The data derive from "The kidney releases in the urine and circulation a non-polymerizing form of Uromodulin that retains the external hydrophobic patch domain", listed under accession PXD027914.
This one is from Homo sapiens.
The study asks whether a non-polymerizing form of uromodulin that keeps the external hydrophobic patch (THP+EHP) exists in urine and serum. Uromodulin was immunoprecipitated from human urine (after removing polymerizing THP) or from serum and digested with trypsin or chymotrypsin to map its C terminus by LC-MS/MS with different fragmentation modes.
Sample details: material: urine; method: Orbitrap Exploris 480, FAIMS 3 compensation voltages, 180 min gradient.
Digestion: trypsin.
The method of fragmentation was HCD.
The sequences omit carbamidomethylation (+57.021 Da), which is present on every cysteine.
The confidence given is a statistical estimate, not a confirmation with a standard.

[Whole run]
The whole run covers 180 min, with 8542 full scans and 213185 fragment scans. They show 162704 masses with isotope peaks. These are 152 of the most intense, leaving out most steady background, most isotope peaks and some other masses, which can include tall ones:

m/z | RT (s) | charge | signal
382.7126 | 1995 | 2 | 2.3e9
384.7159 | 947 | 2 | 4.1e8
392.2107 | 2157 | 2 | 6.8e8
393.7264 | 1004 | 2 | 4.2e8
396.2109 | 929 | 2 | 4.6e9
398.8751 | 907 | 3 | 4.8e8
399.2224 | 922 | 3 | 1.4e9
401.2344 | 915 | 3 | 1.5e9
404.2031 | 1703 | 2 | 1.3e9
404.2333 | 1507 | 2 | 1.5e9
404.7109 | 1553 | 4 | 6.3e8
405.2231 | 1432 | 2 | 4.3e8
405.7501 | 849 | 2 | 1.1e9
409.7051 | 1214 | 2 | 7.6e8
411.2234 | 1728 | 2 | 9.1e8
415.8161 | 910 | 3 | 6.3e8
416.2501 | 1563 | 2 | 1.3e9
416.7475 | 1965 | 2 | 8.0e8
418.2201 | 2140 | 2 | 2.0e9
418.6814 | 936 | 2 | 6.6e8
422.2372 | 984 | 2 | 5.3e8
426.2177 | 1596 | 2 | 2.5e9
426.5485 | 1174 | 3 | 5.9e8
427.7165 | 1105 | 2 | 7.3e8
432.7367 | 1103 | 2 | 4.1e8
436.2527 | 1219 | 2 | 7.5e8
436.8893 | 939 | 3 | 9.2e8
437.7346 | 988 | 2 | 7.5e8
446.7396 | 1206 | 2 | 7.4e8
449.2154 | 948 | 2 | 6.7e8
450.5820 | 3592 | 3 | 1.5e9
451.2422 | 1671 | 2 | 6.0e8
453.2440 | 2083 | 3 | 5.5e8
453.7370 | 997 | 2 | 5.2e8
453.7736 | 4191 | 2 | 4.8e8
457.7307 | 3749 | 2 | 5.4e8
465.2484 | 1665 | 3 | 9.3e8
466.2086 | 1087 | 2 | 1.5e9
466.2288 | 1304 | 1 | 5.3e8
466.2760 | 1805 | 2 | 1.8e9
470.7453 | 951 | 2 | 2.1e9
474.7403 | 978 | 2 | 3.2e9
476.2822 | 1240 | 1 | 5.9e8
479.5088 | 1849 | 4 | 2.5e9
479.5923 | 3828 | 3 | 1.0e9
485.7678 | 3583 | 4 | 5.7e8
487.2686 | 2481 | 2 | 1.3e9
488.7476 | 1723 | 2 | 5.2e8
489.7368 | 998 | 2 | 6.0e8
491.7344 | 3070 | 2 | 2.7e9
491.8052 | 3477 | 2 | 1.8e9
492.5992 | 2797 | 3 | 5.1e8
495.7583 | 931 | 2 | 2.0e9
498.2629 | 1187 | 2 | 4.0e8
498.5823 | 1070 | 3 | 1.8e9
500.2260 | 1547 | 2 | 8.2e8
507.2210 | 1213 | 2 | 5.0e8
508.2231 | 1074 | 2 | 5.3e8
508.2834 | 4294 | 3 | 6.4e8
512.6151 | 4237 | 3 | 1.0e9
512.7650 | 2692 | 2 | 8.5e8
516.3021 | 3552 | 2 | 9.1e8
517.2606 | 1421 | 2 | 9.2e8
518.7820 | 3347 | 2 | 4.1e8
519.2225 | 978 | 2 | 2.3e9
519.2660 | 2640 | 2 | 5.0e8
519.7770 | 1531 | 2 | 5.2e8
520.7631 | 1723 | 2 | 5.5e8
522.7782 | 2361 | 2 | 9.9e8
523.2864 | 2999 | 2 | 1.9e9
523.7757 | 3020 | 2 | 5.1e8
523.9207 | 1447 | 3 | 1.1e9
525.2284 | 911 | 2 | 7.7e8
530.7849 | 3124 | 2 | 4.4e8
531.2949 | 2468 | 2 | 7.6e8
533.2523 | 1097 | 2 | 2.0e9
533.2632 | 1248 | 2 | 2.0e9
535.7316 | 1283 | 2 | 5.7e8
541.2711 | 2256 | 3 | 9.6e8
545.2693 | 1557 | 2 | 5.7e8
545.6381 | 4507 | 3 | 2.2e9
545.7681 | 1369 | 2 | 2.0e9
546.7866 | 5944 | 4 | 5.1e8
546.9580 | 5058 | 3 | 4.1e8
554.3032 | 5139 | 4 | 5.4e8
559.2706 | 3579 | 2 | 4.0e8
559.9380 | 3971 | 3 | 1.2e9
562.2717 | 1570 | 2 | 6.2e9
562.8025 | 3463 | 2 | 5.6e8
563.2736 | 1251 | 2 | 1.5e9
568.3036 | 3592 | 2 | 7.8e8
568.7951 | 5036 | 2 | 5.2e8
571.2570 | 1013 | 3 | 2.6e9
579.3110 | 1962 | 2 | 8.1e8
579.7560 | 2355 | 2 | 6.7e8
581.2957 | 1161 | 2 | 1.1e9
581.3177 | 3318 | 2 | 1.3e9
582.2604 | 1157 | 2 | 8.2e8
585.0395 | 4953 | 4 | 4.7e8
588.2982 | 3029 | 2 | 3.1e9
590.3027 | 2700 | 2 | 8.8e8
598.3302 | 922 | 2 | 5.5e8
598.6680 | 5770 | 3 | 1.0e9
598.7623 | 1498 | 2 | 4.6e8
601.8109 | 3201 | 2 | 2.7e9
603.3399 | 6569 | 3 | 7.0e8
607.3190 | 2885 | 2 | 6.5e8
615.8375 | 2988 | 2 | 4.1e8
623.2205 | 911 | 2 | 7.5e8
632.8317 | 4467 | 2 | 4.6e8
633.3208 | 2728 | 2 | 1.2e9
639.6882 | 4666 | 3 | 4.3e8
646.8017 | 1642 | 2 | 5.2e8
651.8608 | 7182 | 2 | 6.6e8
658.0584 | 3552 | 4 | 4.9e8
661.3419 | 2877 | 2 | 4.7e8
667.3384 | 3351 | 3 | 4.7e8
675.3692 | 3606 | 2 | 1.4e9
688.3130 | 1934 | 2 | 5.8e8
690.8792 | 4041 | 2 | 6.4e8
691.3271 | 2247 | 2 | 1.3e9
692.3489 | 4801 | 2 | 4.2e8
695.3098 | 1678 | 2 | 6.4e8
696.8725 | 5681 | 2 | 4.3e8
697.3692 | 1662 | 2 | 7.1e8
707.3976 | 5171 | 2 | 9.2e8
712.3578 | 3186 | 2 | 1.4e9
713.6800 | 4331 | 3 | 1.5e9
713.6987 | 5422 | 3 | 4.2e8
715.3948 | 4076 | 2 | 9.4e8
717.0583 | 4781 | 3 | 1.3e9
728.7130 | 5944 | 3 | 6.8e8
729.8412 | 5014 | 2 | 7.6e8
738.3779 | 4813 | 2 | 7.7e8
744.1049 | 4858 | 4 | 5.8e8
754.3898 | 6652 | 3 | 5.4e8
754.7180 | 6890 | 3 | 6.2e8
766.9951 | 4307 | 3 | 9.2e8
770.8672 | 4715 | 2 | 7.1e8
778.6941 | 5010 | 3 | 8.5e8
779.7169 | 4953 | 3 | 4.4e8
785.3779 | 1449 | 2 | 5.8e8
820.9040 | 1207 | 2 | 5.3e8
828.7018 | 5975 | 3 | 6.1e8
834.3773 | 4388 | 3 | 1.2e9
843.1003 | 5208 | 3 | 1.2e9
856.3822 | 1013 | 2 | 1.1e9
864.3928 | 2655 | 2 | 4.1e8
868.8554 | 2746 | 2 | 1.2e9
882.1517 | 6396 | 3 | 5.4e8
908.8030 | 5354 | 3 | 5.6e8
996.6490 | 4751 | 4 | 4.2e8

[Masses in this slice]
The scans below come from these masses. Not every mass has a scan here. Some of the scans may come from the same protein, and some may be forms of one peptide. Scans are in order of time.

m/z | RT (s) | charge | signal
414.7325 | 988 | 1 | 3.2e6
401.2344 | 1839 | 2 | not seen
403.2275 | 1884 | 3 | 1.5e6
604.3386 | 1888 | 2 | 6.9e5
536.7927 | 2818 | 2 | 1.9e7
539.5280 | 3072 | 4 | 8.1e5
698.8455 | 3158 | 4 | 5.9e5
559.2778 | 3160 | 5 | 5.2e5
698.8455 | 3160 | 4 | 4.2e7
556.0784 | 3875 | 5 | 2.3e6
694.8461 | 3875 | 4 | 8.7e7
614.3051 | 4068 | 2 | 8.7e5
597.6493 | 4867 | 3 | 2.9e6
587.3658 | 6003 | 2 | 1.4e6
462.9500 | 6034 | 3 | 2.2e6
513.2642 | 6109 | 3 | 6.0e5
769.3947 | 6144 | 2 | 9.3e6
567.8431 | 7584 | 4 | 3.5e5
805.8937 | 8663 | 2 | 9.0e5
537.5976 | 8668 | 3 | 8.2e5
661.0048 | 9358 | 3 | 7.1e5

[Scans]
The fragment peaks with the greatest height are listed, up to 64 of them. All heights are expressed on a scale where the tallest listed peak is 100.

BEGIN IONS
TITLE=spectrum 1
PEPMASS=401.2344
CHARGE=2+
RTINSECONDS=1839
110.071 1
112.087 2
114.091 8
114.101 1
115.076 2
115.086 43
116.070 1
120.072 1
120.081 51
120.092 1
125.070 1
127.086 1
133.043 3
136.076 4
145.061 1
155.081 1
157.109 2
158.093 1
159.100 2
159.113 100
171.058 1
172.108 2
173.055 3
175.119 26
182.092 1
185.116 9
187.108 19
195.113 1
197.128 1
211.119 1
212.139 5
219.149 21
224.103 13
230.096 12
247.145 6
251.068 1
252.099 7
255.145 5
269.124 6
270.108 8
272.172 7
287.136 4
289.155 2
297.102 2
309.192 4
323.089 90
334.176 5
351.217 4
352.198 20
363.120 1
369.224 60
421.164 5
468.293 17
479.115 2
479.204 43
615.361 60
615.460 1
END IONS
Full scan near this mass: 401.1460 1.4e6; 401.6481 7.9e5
Peak identities: imm(R-NH3) at 112.087; imm(F) at 120.081; y1-H2O+ at 157.109; y1-NH3+ at 158.093; a2+ at 159.113; y1+ at 175.119; b2+ at 187.108; int(PP) at 195.113; int(VP) at 197.128; int(VF-CO) at 219.149; int(VF) at 247.145; y2-NH3+ at 255.145; y2+ at 272.172; b3+ at 334.176; y3-H2O+ at 351.217; y3-NH3+ at 352.198; y3+ at 369.224; y4+ at 468.293; y5+ at 615.361
Candidates:
1. SVFVPPR (confidence 0.98)

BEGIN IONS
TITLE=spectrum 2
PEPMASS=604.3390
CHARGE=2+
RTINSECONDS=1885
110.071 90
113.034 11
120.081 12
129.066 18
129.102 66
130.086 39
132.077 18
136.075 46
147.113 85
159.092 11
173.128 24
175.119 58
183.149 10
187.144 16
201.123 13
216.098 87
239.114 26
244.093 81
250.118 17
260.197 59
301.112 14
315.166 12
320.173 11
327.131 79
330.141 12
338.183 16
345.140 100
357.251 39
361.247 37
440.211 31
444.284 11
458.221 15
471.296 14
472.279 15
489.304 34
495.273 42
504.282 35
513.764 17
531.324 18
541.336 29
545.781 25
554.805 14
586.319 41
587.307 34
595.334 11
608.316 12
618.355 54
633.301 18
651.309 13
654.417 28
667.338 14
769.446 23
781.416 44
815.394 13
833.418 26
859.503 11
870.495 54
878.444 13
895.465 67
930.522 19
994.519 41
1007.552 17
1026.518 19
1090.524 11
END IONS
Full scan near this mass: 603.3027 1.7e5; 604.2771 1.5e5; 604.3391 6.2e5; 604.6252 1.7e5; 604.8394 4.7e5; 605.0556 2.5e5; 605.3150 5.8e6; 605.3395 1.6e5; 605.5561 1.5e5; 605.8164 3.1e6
Peak identities: imm(H) at 110.071; y1-H2O+ at 129.102; y1-NH3+ at 130.086; y1+ at 147.113; a2+ at 173.128; b2+ at 201.123; y2+ at 260.197; b3-H2O+ at 320.173; b3+ at 338.183; y3+ at 357.251; y4+ at 444.284; y9-H2O++ at 495.273; y9++ at 504.282; y5+ at 541.336; y10++ at 554.805; precursor-H2O++ at 595.334; y6+ at 654.417; b6+ at 667.338; y7+ at 769.446; b8-H2O+ at 833.418; y8+ at 870.495; y9+ at 1007.552
Candidates:
1. VTHTDLPSPLK (confidence 0.99)

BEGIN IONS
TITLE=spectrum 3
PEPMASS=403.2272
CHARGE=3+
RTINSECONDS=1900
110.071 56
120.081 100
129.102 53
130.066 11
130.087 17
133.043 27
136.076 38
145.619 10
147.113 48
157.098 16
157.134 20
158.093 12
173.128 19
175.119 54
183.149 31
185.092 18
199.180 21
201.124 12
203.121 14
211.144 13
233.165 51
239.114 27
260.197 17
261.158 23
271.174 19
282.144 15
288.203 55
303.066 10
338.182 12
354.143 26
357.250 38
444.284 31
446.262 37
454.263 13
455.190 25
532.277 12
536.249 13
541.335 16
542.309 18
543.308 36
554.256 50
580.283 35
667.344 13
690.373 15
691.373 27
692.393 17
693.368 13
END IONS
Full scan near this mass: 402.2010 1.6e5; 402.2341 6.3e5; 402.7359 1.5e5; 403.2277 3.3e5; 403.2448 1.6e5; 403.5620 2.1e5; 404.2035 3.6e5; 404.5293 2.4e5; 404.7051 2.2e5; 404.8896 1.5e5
The same neutral mass as scan 2, in a different charge state and at about the same time. Recurring here: scan 2's b2+, b3+, b6+, y1+, y2+, y3+, y4+ and y5+.
Peak identities: imm(H) at 110.071; y1-H2O+ at 129.102; y1-NH3+ at 130.087; y1+ at 147.113; a2+ at 173.128; b2+ at 201.124; y2+ at 260.197; y5++ at 271.174; int(PSP) at 282.144; b3+ at 338.182; int(HTD) at 354.143; y3+ at 357.250; y4+ at 444.284; int(THTD) at 455.190; b5-H2O+ at 536.249; y5+ at 541.335; b5+ at 554.256; b6+ at 667.344
Candidates:
1. VTHTDLPSPLK (confidence 0.99)

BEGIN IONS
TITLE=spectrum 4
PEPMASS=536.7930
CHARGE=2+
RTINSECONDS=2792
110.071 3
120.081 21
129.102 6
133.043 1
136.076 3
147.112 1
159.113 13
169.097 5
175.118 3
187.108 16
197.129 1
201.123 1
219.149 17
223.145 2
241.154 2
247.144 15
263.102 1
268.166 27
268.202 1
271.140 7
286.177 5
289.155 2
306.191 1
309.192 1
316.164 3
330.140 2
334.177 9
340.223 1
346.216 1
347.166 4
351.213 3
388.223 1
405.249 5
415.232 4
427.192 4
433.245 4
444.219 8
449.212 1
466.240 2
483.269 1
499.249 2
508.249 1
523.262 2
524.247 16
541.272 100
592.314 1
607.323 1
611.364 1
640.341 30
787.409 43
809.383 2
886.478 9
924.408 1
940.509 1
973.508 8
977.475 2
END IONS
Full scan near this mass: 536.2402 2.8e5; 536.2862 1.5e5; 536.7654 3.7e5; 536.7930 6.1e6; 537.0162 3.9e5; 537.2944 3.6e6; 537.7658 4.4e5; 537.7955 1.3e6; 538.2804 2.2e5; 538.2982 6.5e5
Peak identities: imm(F) at 120.081; a2+ at 159.113; b2-H2O+ at 169.097; b2+ at 187.108; int(VP) at 197.129; int(VF-CO) at 219.149; int(VF) at 247.144; b3-H2O+ at 268.166; y5++ at 271.140; b3+ at 286.177; int(SVF-H2O) at 316.164; y3-NH3+ at 330.140; int(SVF) at 334.177; y3+ at 347.166; int(PPR) at 351.213; a4+ at 405.249; b4-H2O+ at 415.232; y4-NH3+ at 427.192; b4+ at 433.245; y4+ at 444.219; int(PPRD) at 466.240; y5-H2O+ at 523.262; y5-NH3+ at 524.247; y5+ at 541.272; y6+ at 640.341; y7+ at 787.409; y8+ at 886.478; y9+ at 973.508
Candidates:
1. VSVFVPPRDG (confidence 0.99)

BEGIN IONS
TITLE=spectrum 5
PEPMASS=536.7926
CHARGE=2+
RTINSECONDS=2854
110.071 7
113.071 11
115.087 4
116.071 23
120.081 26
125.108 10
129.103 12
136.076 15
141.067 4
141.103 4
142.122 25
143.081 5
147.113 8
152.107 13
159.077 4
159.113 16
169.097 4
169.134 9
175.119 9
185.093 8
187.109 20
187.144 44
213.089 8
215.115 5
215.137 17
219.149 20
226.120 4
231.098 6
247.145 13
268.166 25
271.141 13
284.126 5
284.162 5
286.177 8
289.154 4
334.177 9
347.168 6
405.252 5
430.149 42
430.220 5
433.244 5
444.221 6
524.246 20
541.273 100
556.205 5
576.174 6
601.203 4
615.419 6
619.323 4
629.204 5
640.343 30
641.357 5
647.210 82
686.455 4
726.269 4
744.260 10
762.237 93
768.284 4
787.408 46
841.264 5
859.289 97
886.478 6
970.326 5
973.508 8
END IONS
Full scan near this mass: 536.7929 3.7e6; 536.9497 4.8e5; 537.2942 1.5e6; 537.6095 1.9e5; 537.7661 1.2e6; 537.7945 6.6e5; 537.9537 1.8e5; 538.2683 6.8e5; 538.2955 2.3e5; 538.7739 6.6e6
Same precursor as scan 4. Shared peaks include scan 4's y3+, y4+, y5+, y5++, y6+, y7+, y8+ and y9+.
Peak identities: imm(F) at 120.081; a2+ at 159.113; b2-H2O+ at 169.097; b2+ at 187.109; b3-H2O+ at 268.166; y5++ at 271.141; b3+ at 286.177; int(SVF) at 334.177; y3+ at 347.168; a4+ at 405.252; b4+ at 433.244; y4+ at 444.221; y5-NH3+ at 524.246; y5+ at 541.273; y6+ at 640.343; y7+ at 787.408; y8+ at 886.478; y9+ at 973.508
Candidates:
1. VSVFVPPRDG (confidence 0.99)

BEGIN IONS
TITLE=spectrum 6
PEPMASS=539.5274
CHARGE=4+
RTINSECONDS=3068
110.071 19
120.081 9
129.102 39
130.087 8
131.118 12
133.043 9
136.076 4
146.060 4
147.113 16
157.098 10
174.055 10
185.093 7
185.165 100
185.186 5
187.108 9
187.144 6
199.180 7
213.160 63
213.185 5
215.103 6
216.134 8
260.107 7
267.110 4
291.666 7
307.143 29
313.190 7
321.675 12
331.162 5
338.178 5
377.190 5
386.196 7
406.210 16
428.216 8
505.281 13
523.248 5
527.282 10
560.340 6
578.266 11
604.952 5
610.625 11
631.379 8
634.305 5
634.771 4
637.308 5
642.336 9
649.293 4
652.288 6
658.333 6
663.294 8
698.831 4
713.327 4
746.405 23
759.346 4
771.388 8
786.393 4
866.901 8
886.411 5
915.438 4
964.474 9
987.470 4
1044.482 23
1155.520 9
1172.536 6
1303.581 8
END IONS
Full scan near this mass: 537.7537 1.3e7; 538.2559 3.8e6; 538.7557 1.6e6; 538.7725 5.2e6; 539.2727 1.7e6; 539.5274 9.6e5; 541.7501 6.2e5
Peak identities: imm(H) at 110.071; y1-H2O+ at 129.102; y1-NH3+ at 130.087; imm(C(cam)) at 133.043; y1+ at 147.113; int(PS-CO) at 157.098; int(PS) at 185.093; a2+ at 185.165; int(DV-CO) at 187.108; b2+ at 213.160; int(DV) at 215.103; int(SK) at 216.134; int(MQ) at 260.107; int(EH) at 267.110; y2+ at 307.143; int(PSK) at 313.190; y5++ at 321.675; int(SKD) at 331.162; y6-H2O++ at 377.190; y6++ at 386.196; y3+ at 406.210; int(PSKD) at 428.216; y4+ at 505.281; int(PSKDV) at 527.282; y15+++ at 578.266; y16+++ at 610.625; y5+ at 642.336; y11++ at 652.288; y13++ at 759.346; y6+ at 771.388; y15++ at 866.901; y7+ at 886.411; y16++ at 915.438; y8+ at 987.470; y9+ at 1044.482; y10-NH3+ at 1155.520; y10+ at 1172.536; y11+ at 1303.581
Candidates:
1. VLLPSKDVMQGTDEHVVCK (confidence 0.99)

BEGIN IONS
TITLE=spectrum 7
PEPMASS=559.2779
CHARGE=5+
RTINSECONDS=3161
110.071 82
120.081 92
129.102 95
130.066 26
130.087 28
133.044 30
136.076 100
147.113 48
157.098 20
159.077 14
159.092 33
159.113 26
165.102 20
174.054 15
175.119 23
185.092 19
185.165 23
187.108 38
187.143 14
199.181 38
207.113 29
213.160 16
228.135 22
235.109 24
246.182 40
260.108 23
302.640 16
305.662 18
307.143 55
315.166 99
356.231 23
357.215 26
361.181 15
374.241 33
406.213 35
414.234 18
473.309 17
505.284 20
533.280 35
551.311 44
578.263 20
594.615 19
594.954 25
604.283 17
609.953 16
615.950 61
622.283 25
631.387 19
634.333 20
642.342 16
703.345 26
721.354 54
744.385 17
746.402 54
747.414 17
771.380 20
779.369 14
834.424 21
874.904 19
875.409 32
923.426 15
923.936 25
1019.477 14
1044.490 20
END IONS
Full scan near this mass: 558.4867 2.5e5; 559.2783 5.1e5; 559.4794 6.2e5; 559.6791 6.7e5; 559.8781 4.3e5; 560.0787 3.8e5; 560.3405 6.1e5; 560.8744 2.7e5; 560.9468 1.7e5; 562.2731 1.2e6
Compared with scan 6, this peptide measures about 637.27 Da heavier. The peaks in common include scan 6's y1+, y2+, y3+, y4+, y5+, y6+ and y9+.
Peak identities: imm(H) at 110.071; y1-H2O+ at 129.102; y1-NH3+ at 130.087; imm(C(cam)) at 133.044; imm(Y) at 136.076; y1+ at 147.113; a2+ at 207.113; b2+ at 235.109; y2+ at 307.143; int(SQV) at 315.166; y3+ at 406.213; y4+ at 505.284; y10-NH3++ at 578.263; b6-H2O+ at 604.283; y16+++ at 615.950; b6+ at 622.283; y5+ at 642.342; b7-H2O+ at 703.345; b7+ at 721.354; y6+ at 771.380; b8+ at 834.424; y15++ at 874.904; y15++ 13C at 875.409; y16++ at 923.426; y9+ at 1044.490
Candidates:
1. YAATSQVLLPSKDVM(ox)QGTDEHVVCK (confidence 0.99)

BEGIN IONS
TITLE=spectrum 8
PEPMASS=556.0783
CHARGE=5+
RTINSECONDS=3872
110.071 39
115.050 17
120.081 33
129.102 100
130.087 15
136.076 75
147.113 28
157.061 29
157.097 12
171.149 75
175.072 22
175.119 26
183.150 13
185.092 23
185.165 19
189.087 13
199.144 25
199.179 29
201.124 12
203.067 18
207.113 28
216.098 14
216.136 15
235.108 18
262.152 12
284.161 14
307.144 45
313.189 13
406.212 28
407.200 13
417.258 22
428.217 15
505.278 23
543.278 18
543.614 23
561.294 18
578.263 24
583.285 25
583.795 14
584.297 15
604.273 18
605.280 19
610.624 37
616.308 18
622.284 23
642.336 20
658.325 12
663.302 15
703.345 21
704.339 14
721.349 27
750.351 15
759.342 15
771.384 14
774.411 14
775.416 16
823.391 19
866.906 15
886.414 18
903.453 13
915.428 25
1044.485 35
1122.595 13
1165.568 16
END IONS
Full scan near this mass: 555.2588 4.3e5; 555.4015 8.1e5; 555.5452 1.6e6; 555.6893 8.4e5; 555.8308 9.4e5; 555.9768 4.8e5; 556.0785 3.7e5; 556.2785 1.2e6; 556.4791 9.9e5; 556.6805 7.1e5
Relative to scan 7, the neutral mass is about 16.00 Da lighter. The peaks in common include that scan's b7+, y1+, y2+, y3+, y4+, y5+, y6+ and y9+. Moved by the same mass, divided by the ion's charge: that scan's y15++ to 866.906, y16++ to 915.428, y16+++ to 610.624.
Peak identities: imm(H) at 110.071; y1-H2O+ at 129.102; y1-NH3+ at 130.087; imm(Y) at 136.076; y1+ at 147.113; int(PS-CO) at 157.097; int(VV-CO) at 171.149; int(PS) at 185.092; int(TS) at 189.087; int(VV) at 199.144; a2+ at 207.113; int(SQ) at 216.098; int(SK) at 216.136; b2+ at 235.108; y2+ at 307.144; int(PSK) at 313.189; y3+ at 406.212; b4+ at 407.200; int(PSKD) at 428.217; y4+ at 505.278; y15+++ at 578.263; b6-H2O+ at 604.273; y16+++ at 610.624; b6+ at 622.284; y5+ at 642.336; int(PSKDVM) at 658.325; b7-H2O+ at 703.345; b7+ at 721.349; y13++ at 759.342; y6+ at 771.384; y14++ at 823.391; y15++ at 866.906; y7+ at 886.414; y16++ at 915.428; y9+ at 1044.485
Candidates:
1. YAATSQVLLPSKDVMQGTDEHVVCK (confidence 0.99)

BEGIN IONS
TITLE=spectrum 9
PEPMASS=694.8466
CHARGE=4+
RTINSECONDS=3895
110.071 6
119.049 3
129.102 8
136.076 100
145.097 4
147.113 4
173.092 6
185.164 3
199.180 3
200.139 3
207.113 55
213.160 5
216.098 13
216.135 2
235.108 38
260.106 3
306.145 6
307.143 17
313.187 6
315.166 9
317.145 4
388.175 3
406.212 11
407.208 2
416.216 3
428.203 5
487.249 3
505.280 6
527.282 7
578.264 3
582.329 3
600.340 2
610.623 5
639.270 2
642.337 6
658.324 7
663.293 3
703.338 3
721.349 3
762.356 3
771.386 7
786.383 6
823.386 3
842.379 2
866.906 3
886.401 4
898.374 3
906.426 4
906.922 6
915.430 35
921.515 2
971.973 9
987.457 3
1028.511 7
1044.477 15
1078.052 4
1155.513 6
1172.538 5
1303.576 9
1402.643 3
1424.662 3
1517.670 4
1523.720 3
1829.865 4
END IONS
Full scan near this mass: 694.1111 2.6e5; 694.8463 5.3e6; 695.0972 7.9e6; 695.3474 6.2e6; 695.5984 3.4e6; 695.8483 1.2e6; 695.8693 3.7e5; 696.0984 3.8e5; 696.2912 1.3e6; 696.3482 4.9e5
Same neutral mass as scan 8, at another charge and at about the same time. Recurring here: that scan's y5+, y6+, y7+, y9+, y14++, y15++, y16++ and y16+++.
Peak identities: imm(H) at 110.071; y1-H2O+ at 129.102; imm(Y) at 136.076; int(AT-CO) at 145.097; y1+ at 147.113; int(AT) at 173.092; int(VL-CO) at 185.164; a2+ at 207.113; int(VL) at 213.160; int(SQ) at 216.098; int(SK) at 216.135; b2+ at 235.108; int(MQ) at 260.106; b3+ at 306.145; y2+ at 307.143; int(PSK) at 313.187; int(SQV) at 315.166; int(TSQ) at 317.145; y3+ at 406.212; int(TSQV) at 416.216; y4+ at 505.280; int(PSKDV) at 527.282; y16+++ at 610.623; y5+ at 642.337; int(PSKDVM) at 658.324; b7-H2O+ at 703.338; b7+ at 721.349; y6+ at 771.386; y14++ at 823.386; y15++ at 866.906; y7+ at 886.401; y16-H2O++ at 906.426; y16-NH3++ at 906.922; y16++ at 915.430; y17++ at 971.973; y8+ at 987.457; y18++ at 1028.511; y9+ at 1044.477; y19++ at 1078.052; y10-NH3+ at 1155.513; y10+ at 1172.538; y11+ at 1303.576; y12+ at 1402.643; y13+ at 1517.670; y16+ at 1829.865
Candidates:
1. YAATSQVLLPSKDVMQGTDEHVVCK (confidence 0.99)

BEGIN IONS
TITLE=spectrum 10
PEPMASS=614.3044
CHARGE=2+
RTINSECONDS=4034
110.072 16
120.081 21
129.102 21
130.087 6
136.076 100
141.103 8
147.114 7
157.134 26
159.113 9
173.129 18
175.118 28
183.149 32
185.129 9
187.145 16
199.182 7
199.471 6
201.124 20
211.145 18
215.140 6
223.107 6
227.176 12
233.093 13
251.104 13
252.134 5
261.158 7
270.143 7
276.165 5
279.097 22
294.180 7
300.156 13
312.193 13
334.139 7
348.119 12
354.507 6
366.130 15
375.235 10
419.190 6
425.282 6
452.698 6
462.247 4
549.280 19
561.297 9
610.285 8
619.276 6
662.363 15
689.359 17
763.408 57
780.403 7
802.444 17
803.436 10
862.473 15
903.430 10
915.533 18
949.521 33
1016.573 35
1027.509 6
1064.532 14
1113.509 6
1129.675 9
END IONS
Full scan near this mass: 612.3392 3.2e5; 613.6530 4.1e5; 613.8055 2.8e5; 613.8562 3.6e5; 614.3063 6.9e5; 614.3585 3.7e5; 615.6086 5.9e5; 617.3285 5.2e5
Peak identities: imm(Y) at 136.076; y1+ at 175.118; a2+ at 251.104; y2+ at 276.165; b2+ at 279.097; b3-H2O+ at 348.119; b3+ at 366.130; y3+ at 462.247; y4+ at 549.280; y5+ at 662.363; y6+ at 763.408; y7+ at 862.473; y8+ at 949.521; y9+ at 1064.532
Candidates:
1. YDSVTISWTR (confidence 0.99)

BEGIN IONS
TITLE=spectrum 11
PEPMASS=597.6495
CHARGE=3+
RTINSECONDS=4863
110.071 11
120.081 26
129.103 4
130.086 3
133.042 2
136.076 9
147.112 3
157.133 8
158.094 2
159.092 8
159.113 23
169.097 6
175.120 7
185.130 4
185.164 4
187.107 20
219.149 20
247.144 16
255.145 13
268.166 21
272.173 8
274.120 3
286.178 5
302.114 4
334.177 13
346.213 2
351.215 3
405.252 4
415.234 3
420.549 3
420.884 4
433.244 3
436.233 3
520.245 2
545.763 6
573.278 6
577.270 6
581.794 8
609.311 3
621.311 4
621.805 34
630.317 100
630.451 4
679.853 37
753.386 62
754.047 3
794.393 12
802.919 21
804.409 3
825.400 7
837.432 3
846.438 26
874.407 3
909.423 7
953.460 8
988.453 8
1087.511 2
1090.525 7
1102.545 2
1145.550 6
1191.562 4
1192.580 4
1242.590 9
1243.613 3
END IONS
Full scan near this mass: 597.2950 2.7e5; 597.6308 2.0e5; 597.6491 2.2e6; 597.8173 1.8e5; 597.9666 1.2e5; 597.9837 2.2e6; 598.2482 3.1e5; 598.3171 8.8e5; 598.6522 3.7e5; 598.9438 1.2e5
Compared with scan 4, the neutral mass is about 718.36 Da heavier. Shared peaks include that scan's b2+, b3+ and b4+. Moved by the same mass, divided by the ion's charge: that scan's y5++ to 630.317 (y11++ here).
Peak identities: imm(F) at 120.081; y1-NH3+ at 158.094; a2+ at 159.113; b2-H2O+ at 169.097; y1+ at 175.120; b2+ at 187.107; int(VF-CO) at 219.149; int(VF) at 247.144; y2-NH3+ at 255.145; b3-H2O+ at 268.166; y2+ at 272.173; b3+ at 286.178; int(SVF) at 334.177; int(VFV) at 346.213; int(PPR) at 351.215; a4+ at 405.252; b4-H2O+ at 415.234; b4+ at 433.244; y5-NH3+ at 573.278; y10++ at 581.794; y11-H2O++ at 621.311; y11-NH3++ at 621.805; y11++ at 630.317; y12++ at 679.853; y13++ at 753.386; y7+ at 794.393; y14++ at 802.919; y15-H2O++ at 837.432; y15++ at 846.438; y8+ at 909.423; y10-NH3+ at 1145.550; y11-NH3+ at 1242.590
Candidates:
1. VSVFVPPRDGFFGNPR (confidence 0.99)

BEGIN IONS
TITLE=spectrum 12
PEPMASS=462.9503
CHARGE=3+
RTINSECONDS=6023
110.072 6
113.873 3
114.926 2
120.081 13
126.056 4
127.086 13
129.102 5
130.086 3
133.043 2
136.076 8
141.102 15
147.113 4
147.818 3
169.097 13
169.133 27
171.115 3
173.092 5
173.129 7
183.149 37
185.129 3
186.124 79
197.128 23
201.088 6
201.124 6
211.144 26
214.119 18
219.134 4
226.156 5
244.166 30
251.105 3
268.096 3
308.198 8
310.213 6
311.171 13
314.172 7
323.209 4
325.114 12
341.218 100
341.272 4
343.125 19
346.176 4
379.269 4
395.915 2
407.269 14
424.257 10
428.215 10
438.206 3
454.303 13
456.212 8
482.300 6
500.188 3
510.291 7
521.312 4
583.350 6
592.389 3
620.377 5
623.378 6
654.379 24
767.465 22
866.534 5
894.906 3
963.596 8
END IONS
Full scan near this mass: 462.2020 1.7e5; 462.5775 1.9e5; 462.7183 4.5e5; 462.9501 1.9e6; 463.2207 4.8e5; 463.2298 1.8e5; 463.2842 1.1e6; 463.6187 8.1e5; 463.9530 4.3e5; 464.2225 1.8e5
Peak identities: y1-H2O+ at 129.102; y1-NH3+ at 130.086; y1+ at 147.113; int(VP-CO) at 169.133; y3++ at 171.115; int(AE-CO) at 173.092; int(PL-CO) at 183.149; int(IA) at 185.129; a2+ at 186.124; int(VP) at 197.128; int(AE) at 201.088; int(PL) at 211.144; b2+ at 214.119; y2-H2O+ at 226.156; y2+ at 244.166; int(PLP) at 308.198; int(VPL) at 310.213; b3+ at 311.171; int(IAE) at 314.172; y3-H2O+ at 323.209; y3+ at 341.218; int(VPLP) at 407.269; b4+ at 424.257; y4+ at 454.303; y9++ at 482.300; int(PVIAE) at 510.291; b5+ at 521.312; y5+ at 583.350; b6+ at 620.377; int(PVIAEL) at 623.378; y6+ at 654.379; y7+ at 767.465; y8+ at 866.534; y9+ at 963.596
Candidates:
1. NVPLPVIAELPPK (confidence 0.99)

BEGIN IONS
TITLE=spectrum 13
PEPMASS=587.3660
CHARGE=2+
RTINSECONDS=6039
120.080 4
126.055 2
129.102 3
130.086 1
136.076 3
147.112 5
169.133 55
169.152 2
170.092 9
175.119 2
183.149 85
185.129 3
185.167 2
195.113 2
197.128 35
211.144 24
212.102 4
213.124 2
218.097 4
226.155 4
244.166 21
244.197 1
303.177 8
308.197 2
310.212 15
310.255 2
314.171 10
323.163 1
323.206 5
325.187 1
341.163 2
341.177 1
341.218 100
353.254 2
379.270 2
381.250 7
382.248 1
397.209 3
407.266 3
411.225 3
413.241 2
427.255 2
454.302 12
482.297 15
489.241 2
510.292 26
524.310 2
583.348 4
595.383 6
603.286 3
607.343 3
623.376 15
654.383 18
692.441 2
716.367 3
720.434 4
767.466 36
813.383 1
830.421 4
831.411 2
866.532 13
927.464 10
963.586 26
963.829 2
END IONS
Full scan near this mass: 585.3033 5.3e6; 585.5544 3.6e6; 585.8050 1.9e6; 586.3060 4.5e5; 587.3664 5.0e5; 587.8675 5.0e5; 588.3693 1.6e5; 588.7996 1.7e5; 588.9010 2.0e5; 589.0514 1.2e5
Relative to scan 12, this peptide measures about 213.11 Da lighter. Recurring here: scan 12's y3+, y4+, y5+, y6+, y7+, y8+, y9+ and y9++. Moved by the same mass: scan 12's b4+ to 211.144 (b2+ here), b5+ to 308.197 (b3+ here), b6+ to 407.266 (b4+ here).
Peak identities: y1-H2O+ at 129.102; y1-NH3+ at 130.086; y1+ at 147.112; int(PV-CO) at 169.133; a2+ at 183.149; int(IA) at 185.129; int(PP) at 195.113; int(PV) at 197.128; b2+ at 211.144; y2-H2O+ at 226.155; y2+ at 244.166; b3+ at 308.197; int(LPV) at 310.212; int(IAE) at 314.171; y3-H2O+ at 323.206; y3+ at 341.218; a4+ at 379.270; int(PVIA) at 381.250; b4+ at 407.266; int(AELP) at 411.225; int(VIAE) at 413.241; int(IAEL) at 427.255; y4+ at 454.302; y9++ at 482.297; int(PVIAE) at 510.292; y5+ at 583.348; int(PVIAEL) at 623.376; y6+ at 654.383; b7+ at 720.434; y7+ at 767.466; y8+ at 866.532; y9+ at 963.586
Candidates:
1. PLPVIAELPPK (confidence 0.99)

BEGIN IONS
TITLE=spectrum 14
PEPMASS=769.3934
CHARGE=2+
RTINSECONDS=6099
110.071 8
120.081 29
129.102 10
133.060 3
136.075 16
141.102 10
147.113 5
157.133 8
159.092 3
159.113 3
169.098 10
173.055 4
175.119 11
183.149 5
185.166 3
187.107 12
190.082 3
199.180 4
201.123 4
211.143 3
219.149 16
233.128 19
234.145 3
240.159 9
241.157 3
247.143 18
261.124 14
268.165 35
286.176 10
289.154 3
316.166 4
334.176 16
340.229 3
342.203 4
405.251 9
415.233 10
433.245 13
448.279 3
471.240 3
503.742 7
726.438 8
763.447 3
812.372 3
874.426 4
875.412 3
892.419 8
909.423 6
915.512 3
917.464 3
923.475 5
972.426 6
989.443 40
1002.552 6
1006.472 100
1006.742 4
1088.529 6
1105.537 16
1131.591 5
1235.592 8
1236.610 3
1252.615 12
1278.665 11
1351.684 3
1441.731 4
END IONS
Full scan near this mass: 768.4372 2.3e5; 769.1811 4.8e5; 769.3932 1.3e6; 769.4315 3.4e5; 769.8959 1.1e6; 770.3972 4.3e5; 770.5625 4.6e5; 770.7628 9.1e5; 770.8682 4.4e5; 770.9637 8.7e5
Compared with scan 11, this peptide measures about 253.15 Da lighter. Recurring here: that scan's b2+, b3+ and b4+. Moved by the same mass, divided by the ion's charge: scan 11's y11++ to 503.742 (y9++ here).
Peak identities: imm(F) at 120.081; y1+ at 133.060; a2+ at 159.113; b2-H2O+ at 169.098; y2-NH3+ at 173.055; b2+ at 187.107; y2+ at 190.082; int(VF-CO) at 219.149; int(VF) at 247.143; b3-H2O+ at 268.165; b3+ at 286.176; int(SVF-H2O) at 316.166; int(SVF) at 334.176; a4+ at 405.251; b4-H2O+ at 415.233; b4+ at 433.245; y9++ at 503.742; y7+ at 812.372; y8+ at 909.423; y9-NH3+ at 989.443; y9+ at 1006.472; y10-NH3+ at 1088.529; y10+ at 1105.537; y11-NH3+ at 1235.592; y11+ at 1252.615; y12+ at 1351.684
Candidates:
1. VSVFVPPRDGFFGN (confidence 0.99)

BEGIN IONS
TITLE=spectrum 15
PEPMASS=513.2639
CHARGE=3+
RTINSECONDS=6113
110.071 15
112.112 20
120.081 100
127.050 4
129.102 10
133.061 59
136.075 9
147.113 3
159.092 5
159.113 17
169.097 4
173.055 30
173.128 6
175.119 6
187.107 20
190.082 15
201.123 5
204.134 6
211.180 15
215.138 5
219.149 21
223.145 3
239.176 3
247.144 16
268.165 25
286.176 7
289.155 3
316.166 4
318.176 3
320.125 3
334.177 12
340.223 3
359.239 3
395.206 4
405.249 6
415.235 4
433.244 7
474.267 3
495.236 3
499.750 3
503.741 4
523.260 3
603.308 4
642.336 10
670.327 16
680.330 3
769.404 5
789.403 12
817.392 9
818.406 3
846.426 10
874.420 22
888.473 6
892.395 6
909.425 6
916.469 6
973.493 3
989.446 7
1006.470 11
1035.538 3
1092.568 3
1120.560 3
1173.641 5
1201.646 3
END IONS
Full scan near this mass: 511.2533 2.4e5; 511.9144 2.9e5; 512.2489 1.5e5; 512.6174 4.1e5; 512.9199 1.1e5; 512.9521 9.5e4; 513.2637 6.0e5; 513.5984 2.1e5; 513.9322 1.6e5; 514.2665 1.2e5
Same neutral mass as scan 14, at another charge and at about the same time. Recurring here: that scan's b2+, b3+, b4+, y1+, y2+, y8+, y9+ and y9++.
Peak identities: imm(F) at 120.081; y1+ at 133.061; a2+ at 159.113; b2-H2O+ at 169.097; y2-NH3+ at 173.055; b2+ at 187.107; y2+ at 190.082; int(VF-CO) at 219.149; int(VF) at 247.144; b3-H2O+ at 268.165; b3+ at 286.176; int(SVF-H2O) at 316.166; y3-NH3+ at 320.125; int(SVF) at 334.177; a4+ at 405.249; b4-H2O+ at 415.235; b4+ at 433.244; y9++ at 503.741; int(PPRDG) at 523.260; int(PPRDGF) at 670.327; y8-NH3+ at 892.395; y8+ at 909.425; y9-NH3+ at 989.446; y9+ at 1006.470; a11+ at 1173.641; b11+ at 1201.646
Candidates:
1. VSVFVPPRDGFFGN (confidence 0.99)

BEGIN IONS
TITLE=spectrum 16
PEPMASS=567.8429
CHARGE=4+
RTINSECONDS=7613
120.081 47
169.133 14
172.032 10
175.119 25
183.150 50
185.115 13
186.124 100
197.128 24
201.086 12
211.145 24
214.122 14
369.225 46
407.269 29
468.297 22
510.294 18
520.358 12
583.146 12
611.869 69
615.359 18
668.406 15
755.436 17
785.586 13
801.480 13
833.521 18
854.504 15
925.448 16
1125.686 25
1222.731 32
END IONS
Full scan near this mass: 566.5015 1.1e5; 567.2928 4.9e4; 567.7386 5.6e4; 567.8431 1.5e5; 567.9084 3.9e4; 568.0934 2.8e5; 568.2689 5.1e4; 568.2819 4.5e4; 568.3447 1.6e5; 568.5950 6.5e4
Against scan 12, the neutral mass is about 881.51 Da heavier. The peaks in common include that scan's b2+. Shifted by that mass, divided by the ion's charge: scan 12's y2+ to 1125.686 (y10+ here), y3+ to 1222.731 (y11+ here), y3++ to 611.869 (y11++ here).
Peak identities: imm(F) at 120.081; int(VP-CO) at 169.133; y1+ at 175.119; int(PL-CO) at 183.150; y3++ at 185.115; a2+ at 186.124; int(VP) at 197.128; int(AE) at 201.086; int(PL) at 211.145; b2+ at 214.122; y3+ at 369.225; int(VPLP) at 407.269; y4+ at 468.297; int(PVIAE) at 510.294; y11++ at 611.869; y5+ at 615.359; y12++ at 668.406; y10+ at 1125.686; y11+ at 1222.731
Candidates:
1. NVPLPVIAELPPKVSVFVPPR (confidence 0.90)

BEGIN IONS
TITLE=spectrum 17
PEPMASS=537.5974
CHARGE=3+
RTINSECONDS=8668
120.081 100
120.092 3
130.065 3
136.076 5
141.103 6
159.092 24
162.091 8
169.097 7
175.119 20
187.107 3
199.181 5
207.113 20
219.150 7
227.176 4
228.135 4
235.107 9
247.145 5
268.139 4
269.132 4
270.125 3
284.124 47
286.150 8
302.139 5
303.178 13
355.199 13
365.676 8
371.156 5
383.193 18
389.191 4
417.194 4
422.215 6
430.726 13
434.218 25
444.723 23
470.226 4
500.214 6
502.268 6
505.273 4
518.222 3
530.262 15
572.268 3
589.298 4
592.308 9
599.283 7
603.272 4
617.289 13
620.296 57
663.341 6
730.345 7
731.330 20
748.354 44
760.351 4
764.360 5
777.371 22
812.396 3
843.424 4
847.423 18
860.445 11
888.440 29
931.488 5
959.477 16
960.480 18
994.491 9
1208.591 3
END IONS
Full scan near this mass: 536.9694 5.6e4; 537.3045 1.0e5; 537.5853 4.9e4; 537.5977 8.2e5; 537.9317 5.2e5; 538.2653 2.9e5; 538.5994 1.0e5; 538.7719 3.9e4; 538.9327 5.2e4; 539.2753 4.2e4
Peak identities: imm(F) at 120.081; int(PA-CO) at 141.103; imm(W) at 159.092; int(PA) at 169.097; y1+ at 175.119; a2+ at 207.113; int(VF-CO) at 219.150; int(VQ) at 228.135; b2+ at 235.107; int(VF) at 247.145; int(PAD) at 284.124; y2-NH3+ at 286.150; y4-NH3++ at 302.139; y2+ at 303.178; int(SPAD) at 371.156; int(PADV) at 383.193; y3-NH3+ at 417.194; y3+ at 434.218; b5-H2O+ at 500.214; b5+ at 518.222; int(PADVF) at 530.262; a6+ at 589.298; b6-H2O+ at 599.283; y4-NH3+ at 603.272; b6+ at 617.289; y4+ at 620.296; y5-NH3+ at 731.330; y5+ at 748.354; b7+ at 764.360; y6+ at 847.423; y7+ at 994.491; y9+ at 1208.591
Candidates:
1. FSPADVFVQWMQR (confidence 0.99)

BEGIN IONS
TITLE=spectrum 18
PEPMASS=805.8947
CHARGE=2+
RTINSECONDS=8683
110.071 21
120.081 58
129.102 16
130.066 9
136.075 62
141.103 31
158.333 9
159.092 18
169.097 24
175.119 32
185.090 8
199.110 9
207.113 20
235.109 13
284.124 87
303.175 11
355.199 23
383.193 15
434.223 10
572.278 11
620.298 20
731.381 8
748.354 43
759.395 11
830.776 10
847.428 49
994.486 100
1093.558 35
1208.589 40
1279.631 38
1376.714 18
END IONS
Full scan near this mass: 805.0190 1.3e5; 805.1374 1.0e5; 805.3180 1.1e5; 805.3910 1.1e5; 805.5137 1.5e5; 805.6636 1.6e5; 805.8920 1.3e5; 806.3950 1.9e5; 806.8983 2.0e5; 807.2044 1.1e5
Same neutral mass as scan 17, at another charge and at about the same time. Shared peaks include that scan's y1+, y2+, y3+, y4+, y5+, y6+, y7+ and y9+.
Peak identities: imm(F) at 120.081; int(PA-CO) at 141.103; imm(W) at 159.092; int(PA) at 169.097; y1+ at 175.119; int(SP) at 185.090; a2+ at 207.113; b2+ at 235.109; int(PAD) at 284.124; y2+ at 303.175; int(PADV) at 383.193; y3+ at 434.223; y4+ at 620.298; y5+ at 748.354; y6+ at 847.428; y7+ at 994.486; y8+ at 1093.558; y9+ at 1208.589; y10+ at 1279.631
Candidates:
1. FSPADVFVQWMQR (confidence 0.99)

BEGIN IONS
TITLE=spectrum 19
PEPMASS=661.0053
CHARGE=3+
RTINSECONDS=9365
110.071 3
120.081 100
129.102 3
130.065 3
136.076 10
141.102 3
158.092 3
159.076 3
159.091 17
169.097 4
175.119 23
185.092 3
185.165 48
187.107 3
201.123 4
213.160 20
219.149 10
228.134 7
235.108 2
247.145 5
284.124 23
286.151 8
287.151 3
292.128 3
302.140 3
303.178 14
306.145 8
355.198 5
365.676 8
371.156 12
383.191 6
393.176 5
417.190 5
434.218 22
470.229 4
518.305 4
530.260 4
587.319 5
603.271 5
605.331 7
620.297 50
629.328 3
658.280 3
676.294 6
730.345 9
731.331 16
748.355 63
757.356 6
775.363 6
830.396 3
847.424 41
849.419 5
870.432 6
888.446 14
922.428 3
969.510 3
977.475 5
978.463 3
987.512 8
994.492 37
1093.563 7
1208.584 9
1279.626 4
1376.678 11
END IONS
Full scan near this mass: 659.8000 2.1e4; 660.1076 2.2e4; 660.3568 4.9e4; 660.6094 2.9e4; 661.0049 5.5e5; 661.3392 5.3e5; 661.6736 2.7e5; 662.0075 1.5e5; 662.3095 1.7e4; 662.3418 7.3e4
Compared with scan 18, the neutral mass is about 370.22 Da heavier. Shared peaks include scan 18's y3+, y4+, y5+, y6+, y7+, y8+, y9+ and y10+. Shifted by that mass: scan 18's b2+ to 605.331 (b6+ here).
Peak identities: imm(F) at 120.081; int(PA-CO) at 141.102; y1-NH3+ at 158.092; int(TG) at 159.076; imm(W) at 159.091; int(PA) at 169.097; y1+ at 175.119; int(SP) at 185.092; a2+ at 185.165; int(VT) at 201.123; b2+ at 213.160; int(VF-CO) at 219.149; int(VQ) at 228.134; int(FS) at 235.108; int(VF) at 247.145; int(PAD) at 284.124; y2-NH3+ at 286.151; int(GFS) at 292.128; y4-NH3++ at 302.140; y2+ at 303.178; int(TGF) at 306.145; int(SPAD) at 371.156; int(PADV) at 383.191; int(TGFS) at 393.176; y3-NH3+ at 417.190; y3+ at 434.218; int(PADVF) at 530.260; b6-H2O+ at 587.319; y4-NH3+ at 603.271; b6+ at 605.331; y4+ at 620.297; int(PADVFV) at 629.328; y5-NH3+ at 731.331; y5+ at 748.355; y6-NH3+ at 830.396; y6+ at 847.424; b9-H2O+ at 870.432; b9+ at 888.446; b10-H2O+ at 969.510; b10+ at 987.512; y7+ at 994.492; y8+ at 1093.563; y9+ at 1208.584; y10+ at 1279.626; y11+ at 1376.678
Candidates:
1. LVTGFSPADVFVQWMQR (confidence 0.99)

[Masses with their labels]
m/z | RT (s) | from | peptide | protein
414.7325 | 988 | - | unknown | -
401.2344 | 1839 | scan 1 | SVFVPPR | IGHM (or a close relative)
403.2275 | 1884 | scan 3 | VTHTDLPSPLK | IGHM (or a close relative)
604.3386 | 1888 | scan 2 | VTHTDLPSPLK | IGHM (or a close relative)
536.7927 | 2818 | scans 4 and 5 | VSVFVPPRDG | IGHM (or a close relative)
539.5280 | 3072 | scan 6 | VLLPSKDVMQGTDEHVVCK | IGHM
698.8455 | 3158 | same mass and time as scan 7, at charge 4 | YAATSQVLLPSKDVM(ox)QGTDEHVVCK | IGHM
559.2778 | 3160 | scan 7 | YAATSQVLLPSKDVM(ox)QGTDEHVVCK | IGHM
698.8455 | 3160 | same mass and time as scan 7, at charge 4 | YAATSQVLLPSKDVM(ox)QGTDEHVVCK | IGHM
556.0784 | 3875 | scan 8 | YAATSQVLLPSKDVMQGTDEHVVCK | IGHM
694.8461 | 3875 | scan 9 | YAATSQVLLPSKDVMQGTDEHVVCK | IGHM
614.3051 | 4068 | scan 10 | YDSVTISWTR | IGHM (or a close relative)
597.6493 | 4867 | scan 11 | VSVFVPPRDGFFGNPR | IGHM (or a close relative)
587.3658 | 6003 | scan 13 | PLPVIAELPPK | IGHM (or a close relative)
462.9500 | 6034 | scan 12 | NVPLPVIAELPPK | IGHM (or a close relative)
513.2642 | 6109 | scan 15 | VSVFVPPRDGFFGN | IGHM (or a close relative)
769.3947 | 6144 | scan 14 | VSVFVPPRDGFFGN | IGHM (or a close relative)
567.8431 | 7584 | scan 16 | NVPLPVIAELPPKVSVFVPPR | IGHM (or a close relative)
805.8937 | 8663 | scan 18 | FSPADVFVQWMQR | IGHM (or a close relative)
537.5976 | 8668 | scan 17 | FSPADVFVQWMQR | IGHM (or a close relative)
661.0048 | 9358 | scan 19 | LVTGFSPADVFVQWMQR | IGHM (or a close relative)

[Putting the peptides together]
- Scans 1, 2, 3, 4, 5, 6, 7, 8, 9, 10, 11, 12, 13, 14, 15, 16, 17, 18 and 19: 13 peptides of Immunoglobulin heavy constant mu (IGHM, P01871). These scans cover residues 65-89, 100-128, 252-261, 305-315 and 352-368 of its 474 residues. 11 of the peptides could also come from a close relative.